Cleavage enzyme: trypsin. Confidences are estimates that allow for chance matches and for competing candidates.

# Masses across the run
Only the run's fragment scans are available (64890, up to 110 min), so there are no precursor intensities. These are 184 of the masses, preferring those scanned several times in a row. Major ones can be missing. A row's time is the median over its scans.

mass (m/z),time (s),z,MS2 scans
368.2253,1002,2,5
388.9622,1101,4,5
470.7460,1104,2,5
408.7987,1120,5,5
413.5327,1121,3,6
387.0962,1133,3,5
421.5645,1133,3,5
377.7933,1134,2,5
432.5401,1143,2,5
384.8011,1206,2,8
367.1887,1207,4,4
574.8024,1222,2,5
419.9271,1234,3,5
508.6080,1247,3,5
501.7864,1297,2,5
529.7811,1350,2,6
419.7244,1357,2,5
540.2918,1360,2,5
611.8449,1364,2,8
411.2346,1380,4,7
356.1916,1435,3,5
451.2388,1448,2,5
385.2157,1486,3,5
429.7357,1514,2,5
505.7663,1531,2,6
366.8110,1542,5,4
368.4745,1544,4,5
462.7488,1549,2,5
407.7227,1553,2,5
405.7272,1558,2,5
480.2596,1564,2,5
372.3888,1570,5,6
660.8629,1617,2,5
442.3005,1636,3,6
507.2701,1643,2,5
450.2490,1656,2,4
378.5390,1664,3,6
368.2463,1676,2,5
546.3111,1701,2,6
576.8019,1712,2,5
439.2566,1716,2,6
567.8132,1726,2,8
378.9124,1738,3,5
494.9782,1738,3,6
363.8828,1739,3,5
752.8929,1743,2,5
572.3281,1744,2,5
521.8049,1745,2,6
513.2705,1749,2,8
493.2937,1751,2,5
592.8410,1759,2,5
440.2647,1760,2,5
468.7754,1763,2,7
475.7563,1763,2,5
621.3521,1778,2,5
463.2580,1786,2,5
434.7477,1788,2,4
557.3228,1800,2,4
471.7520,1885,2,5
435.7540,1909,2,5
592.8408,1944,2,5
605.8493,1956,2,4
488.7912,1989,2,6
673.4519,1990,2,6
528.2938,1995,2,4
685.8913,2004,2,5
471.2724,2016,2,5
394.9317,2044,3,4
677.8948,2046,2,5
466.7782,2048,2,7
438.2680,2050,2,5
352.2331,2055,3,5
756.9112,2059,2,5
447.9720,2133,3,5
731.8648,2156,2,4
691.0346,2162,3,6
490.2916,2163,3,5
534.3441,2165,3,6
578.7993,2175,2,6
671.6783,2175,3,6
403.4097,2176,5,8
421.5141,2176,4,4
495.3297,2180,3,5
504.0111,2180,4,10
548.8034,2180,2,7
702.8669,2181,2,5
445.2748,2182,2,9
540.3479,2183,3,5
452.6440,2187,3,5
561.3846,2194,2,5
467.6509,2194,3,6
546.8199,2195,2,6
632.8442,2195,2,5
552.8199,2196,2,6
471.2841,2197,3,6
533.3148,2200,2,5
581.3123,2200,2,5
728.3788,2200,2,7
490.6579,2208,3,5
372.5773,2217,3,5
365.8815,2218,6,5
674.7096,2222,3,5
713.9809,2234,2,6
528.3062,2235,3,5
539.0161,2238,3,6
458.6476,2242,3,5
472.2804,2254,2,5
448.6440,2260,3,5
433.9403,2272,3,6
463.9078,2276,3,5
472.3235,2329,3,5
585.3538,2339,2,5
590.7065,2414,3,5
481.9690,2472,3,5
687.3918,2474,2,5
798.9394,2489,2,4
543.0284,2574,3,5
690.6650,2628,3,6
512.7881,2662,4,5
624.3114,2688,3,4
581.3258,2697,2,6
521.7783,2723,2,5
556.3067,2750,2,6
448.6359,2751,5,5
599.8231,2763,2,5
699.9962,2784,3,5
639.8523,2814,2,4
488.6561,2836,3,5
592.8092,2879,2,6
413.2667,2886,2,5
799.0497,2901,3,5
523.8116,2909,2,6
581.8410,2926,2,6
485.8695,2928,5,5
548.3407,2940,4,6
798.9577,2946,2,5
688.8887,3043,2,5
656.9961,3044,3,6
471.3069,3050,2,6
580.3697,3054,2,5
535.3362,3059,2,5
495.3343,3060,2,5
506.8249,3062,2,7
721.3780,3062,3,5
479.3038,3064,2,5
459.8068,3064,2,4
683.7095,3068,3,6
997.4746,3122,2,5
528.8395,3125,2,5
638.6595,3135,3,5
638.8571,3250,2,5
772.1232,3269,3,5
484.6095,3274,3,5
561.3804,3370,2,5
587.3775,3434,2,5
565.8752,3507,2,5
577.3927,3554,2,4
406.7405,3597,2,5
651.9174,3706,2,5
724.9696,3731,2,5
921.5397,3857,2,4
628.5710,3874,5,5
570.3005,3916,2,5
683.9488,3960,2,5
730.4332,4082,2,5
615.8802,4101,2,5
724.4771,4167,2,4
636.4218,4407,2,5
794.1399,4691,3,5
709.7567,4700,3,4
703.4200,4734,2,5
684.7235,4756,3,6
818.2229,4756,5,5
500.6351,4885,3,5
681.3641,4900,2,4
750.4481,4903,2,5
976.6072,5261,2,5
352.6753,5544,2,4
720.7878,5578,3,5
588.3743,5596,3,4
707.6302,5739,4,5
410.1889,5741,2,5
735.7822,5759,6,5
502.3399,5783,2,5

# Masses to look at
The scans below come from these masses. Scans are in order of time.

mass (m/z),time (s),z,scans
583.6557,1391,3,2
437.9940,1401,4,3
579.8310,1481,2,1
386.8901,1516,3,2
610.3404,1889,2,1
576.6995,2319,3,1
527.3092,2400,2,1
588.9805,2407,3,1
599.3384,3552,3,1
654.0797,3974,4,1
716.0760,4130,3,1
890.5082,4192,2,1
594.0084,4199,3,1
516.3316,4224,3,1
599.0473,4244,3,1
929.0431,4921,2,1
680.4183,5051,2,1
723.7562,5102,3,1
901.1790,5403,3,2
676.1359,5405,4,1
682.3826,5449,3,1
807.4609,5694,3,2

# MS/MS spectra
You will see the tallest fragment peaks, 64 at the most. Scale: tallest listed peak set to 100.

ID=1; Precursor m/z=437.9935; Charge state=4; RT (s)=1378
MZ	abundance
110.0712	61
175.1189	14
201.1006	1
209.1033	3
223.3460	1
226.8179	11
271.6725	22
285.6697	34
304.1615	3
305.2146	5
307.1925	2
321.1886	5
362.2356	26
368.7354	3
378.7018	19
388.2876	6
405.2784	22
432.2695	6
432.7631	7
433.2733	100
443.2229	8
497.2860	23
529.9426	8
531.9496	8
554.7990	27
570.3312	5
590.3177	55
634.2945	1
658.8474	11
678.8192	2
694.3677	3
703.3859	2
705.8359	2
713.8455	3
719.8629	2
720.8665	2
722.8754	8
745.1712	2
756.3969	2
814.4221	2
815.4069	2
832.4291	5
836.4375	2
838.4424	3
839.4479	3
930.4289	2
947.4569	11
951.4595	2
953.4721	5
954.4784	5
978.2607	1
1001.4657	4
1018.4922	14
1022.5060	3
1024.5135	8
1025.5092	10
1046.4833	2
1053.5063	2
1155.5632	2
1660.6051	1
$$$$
Fragment assignments: Imm-H (110.0712), y1 (175.1189), int AH (209.1033), b3 2+ (285.6697), y2 (304.1615), cleaved tag (305.2146), b4 2+ (321.1886), b1 (362.2356), y3 2+ (368.7354), b5 2+ (378.7018), a2 (405.2784), y4 2+ (432.7631), b2 (433.2733), b6 2+ (443.2229), y5 2+ (497.2860), y6 2+ (554.7990), b3 (570.3312), y7 2+ (590.3177), y8 2+ (658.8474), y9 2+ (694.3677), b5 (756.3969)
Peptide candidates: {"(+304.21)-GAHADEQK(+304.21)ER": "firm, 99%"}

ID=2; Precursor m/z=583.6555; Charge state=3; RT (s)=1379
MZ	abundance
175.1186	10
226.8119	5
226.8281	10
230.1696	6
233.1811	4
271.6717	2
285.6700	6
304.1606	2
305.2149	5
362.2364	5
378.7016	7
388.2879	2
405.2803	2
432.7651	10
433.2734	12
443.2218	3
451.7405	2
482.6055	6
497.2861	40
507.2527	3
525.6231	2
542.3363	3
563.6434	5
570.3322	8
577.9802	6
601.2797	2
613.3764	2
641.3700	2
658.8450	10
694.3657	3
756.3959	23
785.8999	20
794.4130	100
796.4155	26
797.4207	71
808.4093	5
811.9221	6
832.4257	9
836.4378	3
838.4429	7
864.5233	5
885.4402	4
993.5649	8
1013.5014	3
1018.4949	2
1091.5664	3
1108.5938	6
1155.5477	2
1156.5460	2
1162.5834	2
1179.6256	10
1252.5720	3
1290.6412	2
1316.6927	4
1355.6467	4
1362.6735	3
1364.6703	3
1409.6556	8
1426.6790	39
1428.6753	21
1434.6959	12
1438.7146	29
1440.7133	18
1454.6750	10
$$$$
Same neutral mass as scan 1, at another charge and at about the same time. Shared peaks include scan 1's b5 2+, b6 2+, y1, y2, y4 2+, y5 2+, y8 2+ and y9 2+.
Fragment assignments: y1 (175.1186), b3 2+ (285.6700), y2 (304.1606), cleaved tag (305.2149), b1 (362.2364), b5 2+ (378.7016), a2 (405.2803), y4 2+ (432.7651), b2 (433.2734), b6 2+ (443.2218), y5 2+ (497.2861), b7 2+ (507.2527), a3 (542.3363), b3 (570.3322), p-NH3 3+ (577.9802), a4 (613.3764), b4 (641.3700), y8 2+ (658.8450), y9 2+ (694.3657), b5 (756.3959), y4 (864.5233), b6 (885.4402), y5 (993.5649), b7 (1013.5014), y6-NH3 (1091.5664), y6 (1108.5938), y7 (1179.6256), y8 (1316.6927)
Peptide candidates: {"(+304.21)-GAHADEQK(+304.21)ER": "firm, 99%"}

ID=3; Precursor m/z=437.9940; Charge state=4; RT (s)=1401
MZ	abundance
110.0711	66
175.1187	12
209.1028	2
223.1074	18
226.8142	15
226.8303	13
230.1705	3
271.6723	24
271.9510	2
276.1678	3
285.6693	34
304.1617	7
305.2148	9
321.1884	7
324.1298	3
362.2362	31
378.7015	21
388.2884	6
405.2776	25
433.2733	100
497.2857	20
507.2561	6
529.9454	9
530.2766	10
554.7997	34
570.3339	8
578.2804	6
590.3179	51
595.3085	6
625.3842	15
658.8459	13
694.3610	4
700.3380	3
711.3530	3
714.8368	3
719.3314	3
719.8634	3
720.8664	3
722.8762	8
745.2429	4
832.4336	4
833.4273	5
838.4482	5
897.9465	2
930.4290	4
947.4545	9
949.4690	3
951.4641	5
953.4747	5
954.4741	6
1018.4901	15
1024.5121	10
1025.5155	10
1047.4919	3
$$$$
Same precursor as scan 1 and at about the same time. Recurring here: scan 1's b5 2+, y1, y2, y5 2+, y6 2+, y7 2+, y8 2+ and y9 2+.
Fragment assignments: Imm-H (110.0711), y1 (175.1187), int AH (209.1028), b3 2+ (285.6693), y2 (304.1617), cleaved tag (305.2148), b4 2+ (321.1884), int HAD (324.1298), b1 (362.2362), b5 2+ (378.7015), a2 (405.2776), b2 (433.2733), y5 2+ (497.2857), b7 2+ (507.2561), y6 2+ (554.7997), b3 (570.3339), y7 2+ (590.3179), y8 2+ (658.8459), y9 2+ (694.3610)
Peptide candidates: {"(+304.21)-GAHADEQK(+304.21)ER": "firm, 99%"}

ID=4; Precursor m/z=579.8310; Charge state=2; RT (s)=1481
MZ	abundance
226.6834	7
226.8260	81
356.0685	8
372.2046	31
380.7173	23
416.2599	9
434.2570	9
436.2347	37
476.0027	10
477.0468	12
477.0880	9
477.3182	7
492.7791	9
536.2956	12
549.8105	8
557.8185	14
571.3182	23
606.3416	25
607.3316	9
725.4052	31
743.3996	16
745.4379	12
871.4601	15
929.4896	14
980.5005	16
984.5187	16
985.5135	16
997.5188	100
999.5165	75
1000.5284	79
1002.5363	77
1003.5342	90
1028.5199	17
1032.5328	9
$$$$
Fragment assignments: b4 2+ (372.2046), y3 (416.2599), b1 (434.2570), b5 2+ (436.2347), b6 2+ (492.7791), y4-NH3 (536.2956), p-NH3 2+ (571.3182), b3 (606.3416), y5-NH3 (607.3316), y6 (725.4052), b4 (743.3996), b5 (871.4601)
Peptide candidates: {"(+304.21)-ETAHQLR": "good, 90%"}

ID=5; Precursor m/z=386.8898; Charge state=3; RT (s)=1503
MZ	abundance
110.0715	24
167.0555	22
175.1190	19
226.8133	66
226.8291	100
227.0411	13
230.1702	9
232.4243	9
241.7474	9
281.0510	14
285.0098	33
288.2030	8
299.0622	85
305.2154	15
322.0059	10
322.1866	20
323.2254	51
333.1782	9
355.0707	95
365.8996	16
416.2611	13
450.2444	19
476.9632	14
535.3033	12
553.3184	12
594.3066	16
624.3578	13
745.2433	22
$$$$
Fragment assignments: Imm-H (110.0715), y1 (175.1190), y2 (288.2030), cleaved tag (305.2154), y3 (416.2611), b2 (535.3033), y4 (553.3184), y5 (624.3578)
Peptide candidates: {"(+304.21)-ETAHQLR": "good, 90%"}

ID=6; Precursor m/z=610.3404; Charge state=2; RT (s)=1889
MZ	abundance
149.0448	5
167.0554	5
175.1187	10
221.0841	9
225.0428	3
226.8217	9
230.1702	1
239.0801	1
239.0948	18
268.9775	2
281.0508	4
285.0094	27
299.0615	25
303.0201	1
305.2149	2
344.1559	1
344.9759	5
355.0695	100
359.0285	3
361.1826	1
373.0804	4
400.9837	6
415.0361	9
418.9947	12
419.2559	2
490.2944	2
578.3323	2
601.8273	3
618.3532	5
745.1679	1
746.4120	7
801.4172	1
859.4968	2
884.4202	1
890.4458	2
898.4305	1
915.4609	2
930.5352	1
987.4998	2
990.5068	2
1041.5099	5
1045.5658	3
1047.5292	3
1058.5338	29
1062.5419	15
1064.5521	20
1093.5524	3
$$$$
Fragment assignments: y1 (175.1187), cleaved tag (305.2149), y3-NH3 (344.1559), y3 (361.1826), b1 (419.2559), b2 (490.2944), p-NH3 2+ (601.8273), b3 (618.3532), b4 (746.4120), y7 (801.4172), b5 (859.4968), b6 (930.5352), b7 (1045.5658)
Peptide candidates: {"(+304.21)-NAQQIADR": "good, 90%"}

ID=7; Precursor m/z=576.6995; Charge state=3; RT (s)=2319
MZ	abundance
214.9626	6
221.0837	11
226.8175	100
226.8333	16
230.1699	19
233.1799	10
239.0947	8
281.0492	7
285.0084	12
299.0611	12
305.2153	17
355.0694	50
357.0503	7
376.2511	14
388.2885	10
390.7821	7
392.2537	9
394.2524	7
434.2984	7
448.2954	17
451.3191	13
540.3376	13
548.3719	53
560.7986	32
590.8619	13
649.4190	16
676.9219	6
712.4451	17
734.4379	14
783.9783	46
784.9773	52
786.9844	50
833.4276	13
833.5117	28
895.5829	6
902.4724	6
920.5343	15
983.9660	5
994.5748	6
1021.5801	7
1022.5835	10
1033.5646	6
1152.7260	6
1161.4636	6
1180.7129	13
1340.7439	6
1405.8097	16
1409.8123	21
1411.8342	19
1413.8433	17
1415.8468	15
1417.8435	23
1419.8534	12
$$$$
Fragment assignments: cleaved tag (305.2153), b1 (376.2511), b3 2+ (448.2954), y1 (451.3191), b5 2+ (540.3376), y2 (548.3719), b6 2+ (590.8619), y3 (649.4190), y7 2+ (676.9219), b3 (895.5829), y6 (920.5343), a6 (1152.7260), b6 (1180.7129)
Peptide candidates: {"(+304.21)-AK(+304.21)SPSTPK(+304.21)": "firm, 99%"}

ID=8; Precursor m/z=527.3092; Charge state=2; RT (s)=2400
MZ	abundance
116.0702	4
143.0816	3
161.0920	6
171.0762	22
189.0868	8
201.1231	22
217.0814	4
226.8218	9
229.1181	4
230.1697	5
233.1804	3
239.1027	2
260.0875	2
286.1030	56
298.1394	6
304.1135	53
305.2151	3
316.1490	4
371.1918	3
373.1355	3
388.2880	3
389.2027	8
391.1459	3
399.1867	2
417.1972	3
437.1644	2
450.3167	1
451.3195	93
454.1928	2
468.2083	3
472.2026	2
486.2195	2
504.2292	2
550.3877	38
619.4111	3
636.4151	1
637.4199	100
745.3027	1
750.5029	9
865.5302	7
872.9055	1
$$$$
Fragment assignments: a2 (161.0920), b2-H2O (171.0762), b2 (189.0868), int IS (201.1231), int TD (217.0814), int DI (229.1181), b3-H2O (286.1030), int DIS-H2O (298.1394), b3 (304.1135), cleaved tag (305.2151), int DIS (316.1490), a4 (389.2027), b4-H2O (399.1867), b4 (417.1972), y1 (451.3195), b5-H2O (486.2195), b5 (504.2292), y2 (550.3877), y3-H2O (619.4111), y3 (637.4199), y4 (750.5029), y5 (865.5302)
Peptide candidates: {"STDISVK(+304.21)": "firm, 98%"}

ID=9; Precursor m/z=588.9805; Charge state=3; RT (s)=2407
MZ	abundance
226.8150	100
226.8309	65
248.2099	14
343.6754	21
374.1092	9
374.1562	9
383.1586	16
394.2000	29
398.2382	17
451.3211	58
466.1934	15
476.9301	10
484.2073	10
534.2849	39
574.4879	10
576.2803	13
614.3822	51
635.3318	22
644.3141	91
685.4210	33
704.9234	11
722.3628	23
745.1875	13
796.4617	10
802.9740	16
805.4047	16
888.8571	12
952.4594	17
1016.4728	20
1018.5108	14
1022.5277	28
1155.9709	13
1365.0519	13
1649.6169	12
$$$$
Fragment assignments: y1 (451.3211), b3 (534.2849), y2 (614.3822), b4 (635.3318), y3 (685.4210), b5 (722.3628), y4-NH3 (796.4617), b6-H2O (805.4047), b7 (952.4594)
Peptide candidates: {"(+304.21)-DGGTSTEQAYK(+304.21)": "firm, 99%"}

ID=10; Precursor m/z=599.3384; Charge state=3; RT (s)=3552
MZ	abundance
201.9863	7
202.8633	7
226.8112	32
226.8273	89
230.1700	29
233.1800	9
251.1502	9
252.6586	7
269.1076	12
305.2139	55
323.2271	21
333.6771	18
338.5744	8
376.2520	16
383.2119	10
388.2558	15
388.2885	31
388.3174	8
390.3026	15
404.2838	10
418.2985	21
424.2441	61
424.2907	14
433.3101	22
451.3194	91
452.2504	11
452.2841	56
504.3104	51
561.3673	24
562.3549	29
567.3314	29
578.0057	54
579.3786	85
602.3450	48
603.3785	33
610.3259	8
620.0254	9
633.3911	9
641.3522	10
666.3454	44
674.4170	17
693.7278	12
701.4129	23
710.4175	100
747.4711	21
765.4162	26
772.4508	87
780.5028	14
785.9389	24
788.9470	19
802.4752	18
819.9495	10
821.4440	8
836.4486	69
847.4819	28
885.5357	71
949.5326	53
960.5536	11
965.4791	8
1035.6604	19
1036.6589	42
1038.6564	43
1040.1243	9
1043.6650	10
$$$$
Fragment assignments: cleaved tag (305.2139), y4 2+ (424.2441), y1-H2O (433.3101), y1 (451.3194), b1 (452.2504), y2-H2O (561.3673), y2-NH3 (562.3549), p-CH4SO 3+ (578.0057), y2 (579.3786), b3-CH4SO (602.3450), b3 (666.3454), b4-CH4SO (701.4129), y3 (710.4175), b4 (765.4162), b5-CH4SO (772.4508), b5 (836.4486), y4 (847.4819), b6-CH4SO (885.5357), b6 (949.5326), y5 (960.5536)
Peptide candidates: {"(+304.21)-M(+15.99)VDVALHMQK(+304.21)": "firm, 99%"}

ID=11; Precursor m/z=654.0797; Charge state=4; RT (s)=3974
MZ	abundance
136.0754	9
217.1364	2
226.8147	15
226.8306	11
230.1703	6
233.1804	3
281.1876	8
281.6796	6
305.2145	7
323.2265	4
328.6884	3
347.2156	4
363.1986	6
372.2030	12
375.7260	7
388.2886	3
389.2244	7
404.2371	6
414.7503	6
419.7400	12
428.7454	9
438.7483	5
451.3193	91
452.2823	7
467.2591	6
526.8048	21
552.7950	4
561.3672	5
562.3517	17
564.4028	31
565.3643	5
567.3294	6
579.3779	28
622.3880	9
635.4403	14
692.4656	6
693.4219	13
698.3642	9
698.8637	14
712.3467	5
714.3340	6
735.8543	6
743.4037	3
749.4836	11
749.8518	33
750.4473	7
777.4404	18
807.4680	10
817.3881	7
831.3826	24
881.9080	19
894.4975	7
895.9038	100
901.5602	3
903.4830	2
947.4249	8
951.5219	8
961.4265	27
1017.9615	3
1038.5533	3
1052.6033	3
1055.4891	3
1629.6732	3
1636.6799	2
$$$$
Fragment assignments: Imm-Y (136.0754), y2-NH3 2+ (281.6796), cleaved tag (305.2145), y1 (451.3193), y2-H2O (561.3672), y2-NH3 (562.3517), y2 (579.3779), y3 (692.4656), b3 (712.3467), b9 2+ (714.3340), b10 2+ (749.8518), b11 2+ (831.3826), b12 2+ (895.9038), b13 2+ (961.4265), b14 2+ (1017.9615), b6 (1055.4891)
Peptide candidates: {"(+304.21)-YEDEVDRESAYEMLQK(+304.21)": "firm, 99%"}
Looks chimeric with: (+304.21)-FLGAGGSGSTANAIK(+304.21) (3+), giving y2 (564.4028), b2 (565.3643), b3 (622.3880), y3 (635.4403), b4 (693.4219), y4 (749.4836), b5 (750.4473), b6 (807.4680), b7 (894.4975), b8 (951.5219), b9 (1038.5533)

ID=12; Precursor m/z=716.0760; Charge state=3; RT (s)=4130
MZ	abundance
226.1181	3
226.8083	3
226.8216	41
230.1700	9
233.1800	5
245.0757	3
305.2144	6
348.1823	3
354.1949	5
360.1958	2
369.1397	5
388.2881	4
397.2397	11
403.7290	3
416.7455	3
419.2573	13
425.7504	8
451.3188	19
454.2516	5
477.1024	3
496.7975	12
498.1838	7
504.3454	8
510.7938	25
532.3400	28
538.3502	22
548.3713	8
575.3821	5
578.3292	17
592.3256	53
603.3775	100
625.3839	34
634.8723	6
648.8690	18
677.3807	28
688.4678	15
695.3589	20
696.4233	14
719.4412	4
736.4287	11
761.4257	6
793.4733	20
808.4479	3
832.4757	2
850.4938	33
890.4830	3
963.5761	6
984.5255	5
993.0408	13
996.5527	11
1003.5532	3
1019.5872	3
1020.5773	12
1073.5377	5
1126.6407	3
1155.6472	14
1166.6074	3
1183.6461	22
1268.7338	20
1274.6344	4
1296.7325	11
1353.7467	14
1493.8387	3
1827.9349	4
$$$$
Fragment assignments: int GPA (226.1181), cleaved tag (305.2144), b3 2+ (354.1949), y5 2+ (397.2397), b4 2+ (403.7290), y6-H2O 2+ (416.7455), y6 2+ (425.7504), y1 (451.3188), b5 2+ (454.2516), b6 2+ (510.7938), y2 (538.3502), b7 2+ (592.3256), y3 (625.3839), b8 2+ (648.8690), b9 2+ (677.3807), y4 (696.4233), b11 2+ (761.4257), y5 (793.4733), y6-H2O (832.4757), y6 (850.4938), y7 (963.5761), b6-NH3 (1003.5532), b6 (1020.5773), y8 (1126.6407), a7 (1155.6472), b7-NH3 (1166.6074), b7 (1183.6461), a8 (1268.7338), b8 (1296.7325), b9 (1353.7467)
Peptide candidates: {"(+304.21)-MRDVTLYIGPASSK(+304.21)": "firm, 99%"}

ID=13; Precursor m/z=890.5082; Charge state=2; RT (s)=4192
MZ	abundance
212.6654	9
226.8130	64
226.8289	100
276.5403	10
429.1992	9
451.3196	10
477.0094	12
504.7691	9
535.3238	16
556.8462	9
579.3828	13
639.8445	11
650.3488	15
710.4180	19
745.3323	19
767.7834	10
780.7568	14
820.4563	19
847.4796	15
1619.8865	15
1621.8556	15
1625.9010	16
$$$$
Against scan 10, the neutral mass is about 15.99 Da lighter. Recurring here: that scan's y1, y2, y3 and y4. Moved by the same mass: that scan's b3 to 650.3488, b5 to 820.4563.
Fragment assignments: y1 (451.3196), b2 (535.3238), y2 (579.3828), b3 (650.3488), y3 (710.4180), b5 (820.4563), y4 (847.4796)
Peptide candidates: {"(+304.21)-MVDVALHMQK(+304.21)": "firm, 99%"}

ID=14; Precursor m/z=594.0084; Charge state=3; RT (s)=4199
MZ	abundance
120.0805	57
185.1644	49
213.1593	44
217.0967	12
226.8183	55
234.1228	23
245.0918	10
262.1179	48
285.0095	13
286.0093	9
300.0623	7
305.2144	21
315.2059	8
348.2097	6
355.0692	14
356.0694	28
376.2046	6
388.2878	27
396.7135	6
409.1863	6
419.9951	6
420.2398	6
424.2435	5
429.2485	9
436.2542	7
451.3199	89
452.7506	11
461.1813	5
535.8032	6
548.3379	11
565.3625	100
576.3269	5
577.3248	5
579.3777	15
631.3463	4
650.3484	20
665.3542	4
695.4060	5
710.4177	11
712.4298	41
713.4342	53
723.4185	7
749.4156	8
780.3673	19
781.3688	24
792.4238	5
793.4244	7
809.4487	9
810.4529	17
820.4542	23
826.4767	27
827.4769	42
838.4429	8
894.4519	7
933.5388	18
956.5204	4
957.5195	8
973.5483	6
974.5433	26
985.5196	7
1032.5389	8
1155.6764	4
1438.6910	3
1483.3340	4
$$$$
The same neutral mass as scan 13, in a different charge state and at about the same time. Recurring here: that scan's b3, b5, y1, y2 and y3.
Fragment assignments: cleaved tag (305.2144), y4 2+ (424.2435), b1 (436.2542), y1 (451.3199), b7 2+ (535.8032), y2 (579.3777), b3 (650.3484), b9 2+ (665.3542), y3 (710.4177), b4 (749.4156), b5 (820.4542), b6 (933.5388)
Peptide candidates: {"(+304.21)-MVDVALHMQK(+304.21)": "firm, 99%"}

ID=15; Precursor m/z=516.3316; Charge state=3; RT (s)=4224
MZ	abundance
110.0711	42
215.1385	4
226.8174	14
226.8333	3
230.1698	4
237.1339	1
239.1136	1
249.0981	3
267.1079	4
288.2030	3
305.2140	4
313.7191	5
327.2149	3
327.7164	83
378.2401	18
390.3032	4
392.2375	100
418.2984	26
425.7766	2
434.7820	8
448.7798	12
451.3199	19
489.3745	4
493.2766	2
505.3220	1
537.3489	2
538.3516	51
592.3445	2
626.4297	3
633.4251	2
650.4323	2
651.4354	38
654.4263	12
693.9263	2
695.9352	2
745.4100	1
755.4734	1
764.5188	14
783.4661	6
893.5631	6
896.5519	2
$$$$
Fragment assignments: Imm-H (110.0711), int VH (237.1339), int HE-CO (239.1136), int HE-H2O (249.0981), int HE (267.1079), cleaved tag (305.2140), b3 2+ (327.7164), a1 (390.3032), b4 2+ (392.2375), b1 (418.2984), b5 2+ (448.7798), y1 (451.3199), a2 (489.3745), int HEIL (493.2766), b6 2+ (505.3220), y2 (538.3516), a3 (626.4297), y3-H2O (633.4251), y3 (651.4354), b3 (654.4263), a4 (755.4734), y4 (764.5188), b4 (783.4661), y5 (893.5631), b5 (896.5519)
Peptide candidates: {"(+304.21)-LVHEILSK(+304.21)": "firm, 99%"}

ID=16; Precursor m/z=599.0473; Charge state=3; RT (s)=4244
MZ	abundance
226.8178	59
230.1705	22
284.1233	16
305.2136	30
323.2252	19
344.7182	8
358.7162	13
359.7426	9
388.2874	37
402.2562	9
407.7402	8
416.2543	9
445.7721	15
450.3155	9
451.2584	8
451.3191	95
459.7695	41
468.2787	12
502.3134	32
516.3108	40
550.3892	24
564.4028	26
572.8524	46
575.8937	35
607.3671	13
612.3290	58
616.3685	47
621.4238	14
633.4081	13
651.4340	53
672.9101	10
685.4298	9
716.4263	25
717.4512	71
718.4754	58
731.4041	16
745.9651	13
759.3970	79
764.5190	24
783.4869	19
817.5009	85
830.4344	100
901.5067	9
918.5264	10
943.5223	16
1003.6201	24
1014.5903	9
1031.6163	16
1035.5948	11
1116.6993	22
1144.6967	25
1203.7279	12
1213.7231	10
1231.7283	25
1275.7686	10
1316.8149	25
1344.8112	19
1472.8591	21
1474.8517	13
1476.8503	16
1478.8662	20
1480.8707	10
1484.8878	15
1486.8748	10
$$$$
Fragment assignments: cleaved tag (305.2136), b4-NH3 2+ (407.7402), b4 2+ (416.2543), b5-NH3 2+ (451.2584), y1 (451.3191), b5 2+ (459.7695), b6 2+ (516.3108), y2 (564.4028), b7 2+ (572.8524), b8-H2O 2+ (607.3671), b8 2+ (616.3685), y3 (651.4340), b9 2+ (672.9101), b3-NH3 (685.4298), y4 (764.5190), b5-NH3 (901.5067), b5 (918.5264), a6 (1003.6201), b6-NH3 (1014.5903), b6 (1031.6163), a7 (1116.6993), b7 (1144.6967), y8-H2O (1203.7279), b8-H2O (1213.7231), b8 (1231.7283), y9-H2O (1316.8149), b9 (1344.8112)
Peptide candidates: {"(+304.21)-RIQESILSLK(+304.21)": "firm, 99%"}

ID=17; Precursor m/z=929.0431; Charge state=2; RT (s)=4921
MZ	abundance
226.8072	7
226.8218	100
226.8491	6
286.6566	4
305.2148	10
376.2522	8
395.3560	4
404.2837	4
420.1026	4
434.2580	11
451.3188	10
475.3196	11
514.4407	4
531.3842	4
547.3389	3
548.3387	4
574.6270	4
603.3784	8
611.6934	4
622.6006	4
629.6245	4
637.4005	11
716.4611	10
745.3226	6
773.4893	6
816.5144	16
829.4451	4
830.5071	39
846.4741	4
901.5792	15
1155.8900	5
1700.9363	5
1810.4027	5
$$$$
Fragment assignments: -
Peptide candidates: unidentified

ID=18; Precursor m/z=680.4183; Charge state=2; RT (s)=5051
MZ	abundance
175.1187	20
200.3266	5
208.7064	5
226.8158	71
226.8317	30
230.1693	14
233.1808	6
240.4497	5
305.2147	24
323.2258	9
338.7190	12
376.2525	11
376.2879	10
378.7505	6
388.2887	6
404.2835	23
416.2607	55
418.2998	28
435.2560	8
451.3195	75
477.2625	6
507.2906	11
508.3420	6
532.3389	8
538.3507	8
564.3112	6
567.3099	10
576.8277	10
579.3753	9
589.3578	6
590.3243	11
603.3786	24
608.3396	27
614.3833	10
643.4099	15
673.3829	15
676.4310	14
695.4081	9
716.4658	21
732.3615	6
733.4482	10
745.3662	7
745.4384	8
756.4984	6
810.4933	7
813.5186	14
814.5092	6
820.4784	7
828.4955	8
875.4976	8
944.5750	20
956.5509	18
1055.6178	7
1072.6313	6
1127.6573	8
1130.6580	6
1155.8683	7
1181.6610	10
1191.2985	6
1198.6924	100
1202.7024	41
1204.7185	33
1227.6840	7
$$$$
Fragment assignments: y1 (175.1187), cleaved tag (305.2147), a1 (376.2879), b1 (404.2835), y3 (416.2607), b2 (532.3389), b3 (603.3786), b4 (716.4658), y7-H2O (810.4933), y7 (828.4955), b6 (944.5750), y8 (956.5509), b7-NH3 (1055.6178), b7 (1072.6313)
Peptide candidates: {"(+304.21)-VQALLDQLR": "firm, 99%"}

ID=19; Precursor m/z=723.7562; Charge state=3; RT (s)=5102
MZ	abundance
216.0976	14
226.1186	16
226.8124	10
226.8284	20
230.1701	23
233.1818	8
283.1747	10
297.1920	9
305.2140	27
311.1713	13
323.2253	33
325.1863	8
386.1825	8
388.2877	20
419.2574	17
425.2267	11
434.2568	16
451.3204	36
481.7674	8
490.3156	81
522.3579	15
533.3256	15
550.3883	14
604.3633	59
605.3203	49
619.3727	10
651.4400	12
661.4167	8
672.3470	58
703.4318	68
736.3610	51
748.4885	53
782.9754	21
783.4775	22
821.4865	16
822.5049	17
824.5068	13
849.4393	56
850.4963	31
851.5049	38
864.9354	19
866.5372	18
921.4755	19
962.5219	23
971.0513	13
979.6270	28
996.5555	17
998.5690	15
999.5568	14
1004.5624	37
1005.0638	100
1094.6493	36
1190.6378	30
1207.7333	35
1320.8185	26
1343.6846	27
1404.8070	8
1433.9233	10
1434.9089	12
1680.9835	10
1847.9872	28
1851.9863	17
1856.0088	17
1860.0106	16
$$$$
Fragment assignments: cleaved tag (305.2140), b1 (419.2574), y6 2+ (490.3156), y8 2+ (604.3633), b3 (605.3203), b4 (736.3610), y11 2+ (782.9754), y11 2+ isotope (783.4775), b5 (849.4393), y5 (866.5372), b6 (962.5219), y6 (979.6270), y7 (1094.6493), b8 (1190.6378), y8 (1207.7333), y9 (1320.8185)
Peptide candidates: {"(+304.21)-NADMLLLDLTTGK(+304.21)R": "firm, 99%"}
Looks chimeric with: (+304.21)-EVAVFPAGVADK(+304.21)YWPTVK(+304.21) (4+), giving y1 (451.3204), b2 (533.3256), y2 (550.3883), y3 (651.4400), b4 (703.4318), y4 (748.4885), b5 (850.4963)

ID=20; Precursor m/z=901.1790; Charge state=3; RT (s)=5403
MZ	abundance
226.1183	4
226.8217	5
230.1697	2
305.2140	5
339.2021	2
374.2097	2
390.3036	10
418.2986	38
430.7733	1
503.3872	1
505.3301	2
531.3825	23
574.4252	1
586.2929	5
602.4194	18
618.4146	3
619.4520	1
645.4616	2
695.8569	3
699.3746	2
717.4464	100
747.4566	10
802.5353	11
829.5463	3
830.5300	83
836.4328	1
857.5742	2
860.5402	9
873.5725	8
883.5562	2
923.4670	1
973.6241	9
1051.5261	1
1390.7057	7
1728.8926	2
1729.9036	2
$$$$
Fragment assignments: cleaved tag (305.2140), y3 (374.2097), b2 (505.3301), y5 (586.2929), b3 (618.4146), y12 2+ (695.8569), y6 (699.3746), b4 (747.4566), y7 (836.4328), b5 (860.5402), y8 (923.4670), b6 (973.6241), y9 (1051.5261), y12 (1390.7057), y15 (1728.8926), y15 isotope (1729.9036)
Peptide candidates: {"(+304.21)-SLIELLPQLPLEQSHLPDAQR": "good, 90%"}

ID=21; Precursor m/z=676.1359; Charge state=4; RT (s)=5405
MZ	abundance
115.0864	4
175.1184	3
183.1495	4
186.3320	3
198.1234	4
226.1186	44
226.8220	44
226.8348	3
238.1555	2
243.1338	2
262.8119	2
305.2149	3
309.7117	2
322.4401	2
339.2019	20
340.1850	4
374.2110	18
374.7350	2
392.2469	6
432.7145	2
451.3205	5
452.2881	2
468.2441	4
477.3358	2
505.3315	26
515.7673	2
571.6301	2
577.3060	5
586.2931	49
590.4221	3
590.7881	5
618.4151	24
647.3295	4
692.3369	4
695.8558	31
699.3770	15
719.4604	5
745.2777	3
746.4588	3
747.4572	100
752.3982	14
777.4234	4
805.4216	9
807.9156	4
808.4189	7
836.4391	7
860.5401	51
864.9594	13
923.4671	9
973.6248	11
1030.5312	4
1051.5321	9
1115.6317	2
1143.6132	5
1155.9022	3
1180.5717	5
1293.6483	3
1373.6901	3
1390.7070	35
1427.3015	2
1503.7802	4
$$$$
The same neutral mass as scan 20, in a different charge state and at about the same time. Shared peaks include scan 20's y3, y5, y6, y7, y8, y9, y12 and y12 2+.
Fragment assignments: y1 (175.1184), int PQ-CO (198.1234), int PQ (226.1186), int IE (243.1338), cleaved tag (305.2149), int LPQ (339.2019), int PLE (340.1850), y3 (374.2110), b1 (392.2469), int LLPQ (452.2881), int PLEQ (468.2441), a2 (477.3358), b2 (505.3315), y5 (586.2931), a3 (590.4221), y10 2+ (590.7881), b3 (618.4151), y11 2+ (647.3295), int PLEQSH (692.3369), y12 2+ (695.8558), y6 (699.3770), a4 (719.4604), b4 (747.4572), y13 2+ (752.3982), y14-NH3 2+ (807.9156), y7 (836.4391), b5 (860.5401), y15 2+ (864.9594), y8 (923.4671), b6 (973.6248), y9 (1051.5321), y10 (1180.5717), y11 (1293.6483), y12-NH3 (1373.6901), y12 (1390.7070), y13 (1503.7802)
Peptide candidates: {"(+304.21)-SLIELLPQLPLEQSHLPDAQR": "firm, 99%"}

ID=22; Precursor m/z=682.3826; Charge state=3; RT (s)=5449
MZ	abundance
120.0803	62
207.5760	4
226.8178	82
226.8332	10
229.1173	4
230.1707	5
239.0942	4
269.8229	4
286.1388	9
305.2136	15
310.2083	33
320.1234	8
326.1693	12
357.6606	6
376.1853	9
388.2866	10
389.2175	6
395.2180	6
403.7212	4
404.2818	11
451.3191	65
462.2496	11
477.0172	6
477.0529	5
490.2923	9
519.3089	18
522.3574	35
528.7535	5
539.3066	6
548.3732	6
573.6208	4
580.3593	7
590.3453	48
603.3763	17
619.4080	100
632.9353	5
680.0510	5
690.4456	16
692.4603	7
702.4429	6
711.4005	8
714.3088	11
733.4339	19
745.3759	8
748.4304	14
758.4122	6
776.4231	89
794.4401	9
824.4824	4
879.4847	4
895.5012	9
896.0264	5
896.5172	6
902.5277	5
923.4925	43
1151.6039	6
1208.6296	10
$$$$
Fragment assignments: Imm-F (120.0803), int LD (229.1173), int LDG (286.1388), cleaved tag (305.2136), y3 2+ (310.2083), int DGF (320.1234), int FLD (376.1853), b1 (404.2818), y1 (451.3191), b2 (519.3089), y2 (522.3574), b3 (590.3453), y3 (619.4080), y4 (690.4456), a4 (748.4304), b4-H2O (758.4122), b4 (776.4231), a5 (895.5012), b5 (923.4925), b7 (1151.6039), b8 (1208.6296)
Peptide candidates: {"(+304.21)-VDAWFLDGFAPAK(+304.21)": "firm, 99%"}
Looks chimeric with: (+304.21)-ANLVAEMK(+304.21)PLDILMEK(+304.21) (4+), giving b2 (490.2923), y2 (580.3593), b3 (603.3763), b4 (702.4429), y3 (711.4005), y4 (824.4824), b6 (902.5277)

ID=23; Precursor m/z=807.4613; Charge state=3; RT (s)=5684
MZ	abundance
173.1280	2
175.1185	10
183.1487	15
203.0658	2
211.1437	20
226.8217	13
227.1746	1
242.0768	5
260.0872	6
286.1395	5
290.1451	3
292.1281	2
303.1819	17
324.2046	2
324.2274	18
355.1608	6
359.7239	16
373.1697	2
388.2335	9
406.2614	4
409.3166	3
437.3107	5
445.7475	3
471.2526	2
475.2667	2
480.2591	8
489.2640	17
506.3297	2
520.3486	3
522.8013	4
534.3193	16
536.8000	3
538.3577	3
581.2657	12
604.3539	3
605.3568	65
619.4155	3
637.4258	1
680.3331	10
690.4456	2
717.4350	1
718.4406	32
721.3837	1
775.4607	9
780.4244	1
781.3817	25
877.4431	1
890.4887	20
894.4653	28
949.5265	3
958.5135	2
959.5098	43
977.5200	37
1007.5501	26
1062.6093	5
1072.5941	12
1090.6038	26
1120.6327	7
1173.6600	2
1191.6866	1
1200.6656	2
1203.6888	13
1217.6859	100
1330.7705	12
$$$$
Fragment assignments: y1 (175.1185), int IP-CO (183.1487), int DS (203.0658), int IP (211.1437), int II (227.1746), int GDS-H2O (242.0768), int GDS (260.0872), int LGD (286.1395), y2 (290.1451), int YQ (292.1281), int IIP (324.2274), int LGDS (373.1697), b1 (406.2614), int IIPI (437.3107), a2 (506.3297), b2 (534.3193), int PIIIT (538.3577), y4 (581.2657), b3 (605.3568), int PIIITV (637.4258), y5 (680.3331), a4 (690.4456), b4 (718.4406), b5 (775.4607), y6 (781.3817), y7-NH3 (877.4431), b6 (890.4887), y7 (894.4653), a7 (949.5265), b7-H2O (959.5098), b7 (977.5200), y8 (1007.5501), a8 (1062.6093), b8-H2O (1072.5941), b8 (1090.6038), y9 (1120.6327), y10-NH3 (1200.6656), b9 (1203.6888), y10 (1217.6859), y11 (1330.7705)
Peptide candidates: {"(+304.21)-TQALGDSIIPIIITVYQDR": "firm, 99%"}

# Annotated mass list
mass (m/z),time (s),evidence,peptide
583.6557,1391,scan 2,(+304.21)-GAHADEQK(+304.21)ER
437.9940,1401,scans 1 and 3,(+304.21)-GAHADEQK(+304.21)ER
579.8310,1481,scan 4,(+304.21)-ETAHQLR
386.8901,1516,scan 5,(+304.21)-ETAHQLR
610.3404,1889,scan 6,(+304.21)-NAQQIADR
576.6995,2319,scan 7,(+304.21)-AK(+304.21)SPSTPK(+304.21)
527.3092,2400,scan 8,STDISVK(+304.21)
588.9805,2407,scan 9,(+304.21)-DGGTSTEQAYK(+304.21)
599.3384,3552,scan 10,(+304.21)-M(+15.99)VDVALHMQK(+304.21)
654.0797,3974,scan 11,(+304.21)-YEDEVDRESAYEMLQK(+304.21)
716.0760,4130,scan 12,(+304.21)-MRDVTLYIGPASSK(+304.21)
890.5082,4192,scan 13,(+304.21)-MVDVALHMQK(+304.21)
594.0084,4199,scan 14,(+304.21)-MVDVALHMQK(+304.21)
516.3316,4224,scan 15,(+304.21)-LVHEILSK(+304.21)
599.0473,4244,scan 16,(+304.21)-RIQESILSLK(+304.21)
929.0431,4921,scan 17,unassigned
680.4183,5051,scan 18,(+304.21)-VQALLDQLR
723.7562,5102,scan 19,(+304.21)-NADMLLLDLTTGK(+304.21)R
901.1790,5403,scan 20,(+304.21)-SLIELLPQLPLEQSHLPDAQR
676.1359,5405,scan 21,(+304.21)-SLIELLPQLPLEQSHLPDAQR
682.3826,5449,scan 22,(+304.21)-VDAWFLDGFAPAK(+304.21)
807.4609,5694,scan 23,(+304.21)-TQALGDSIIPIIITVYQDR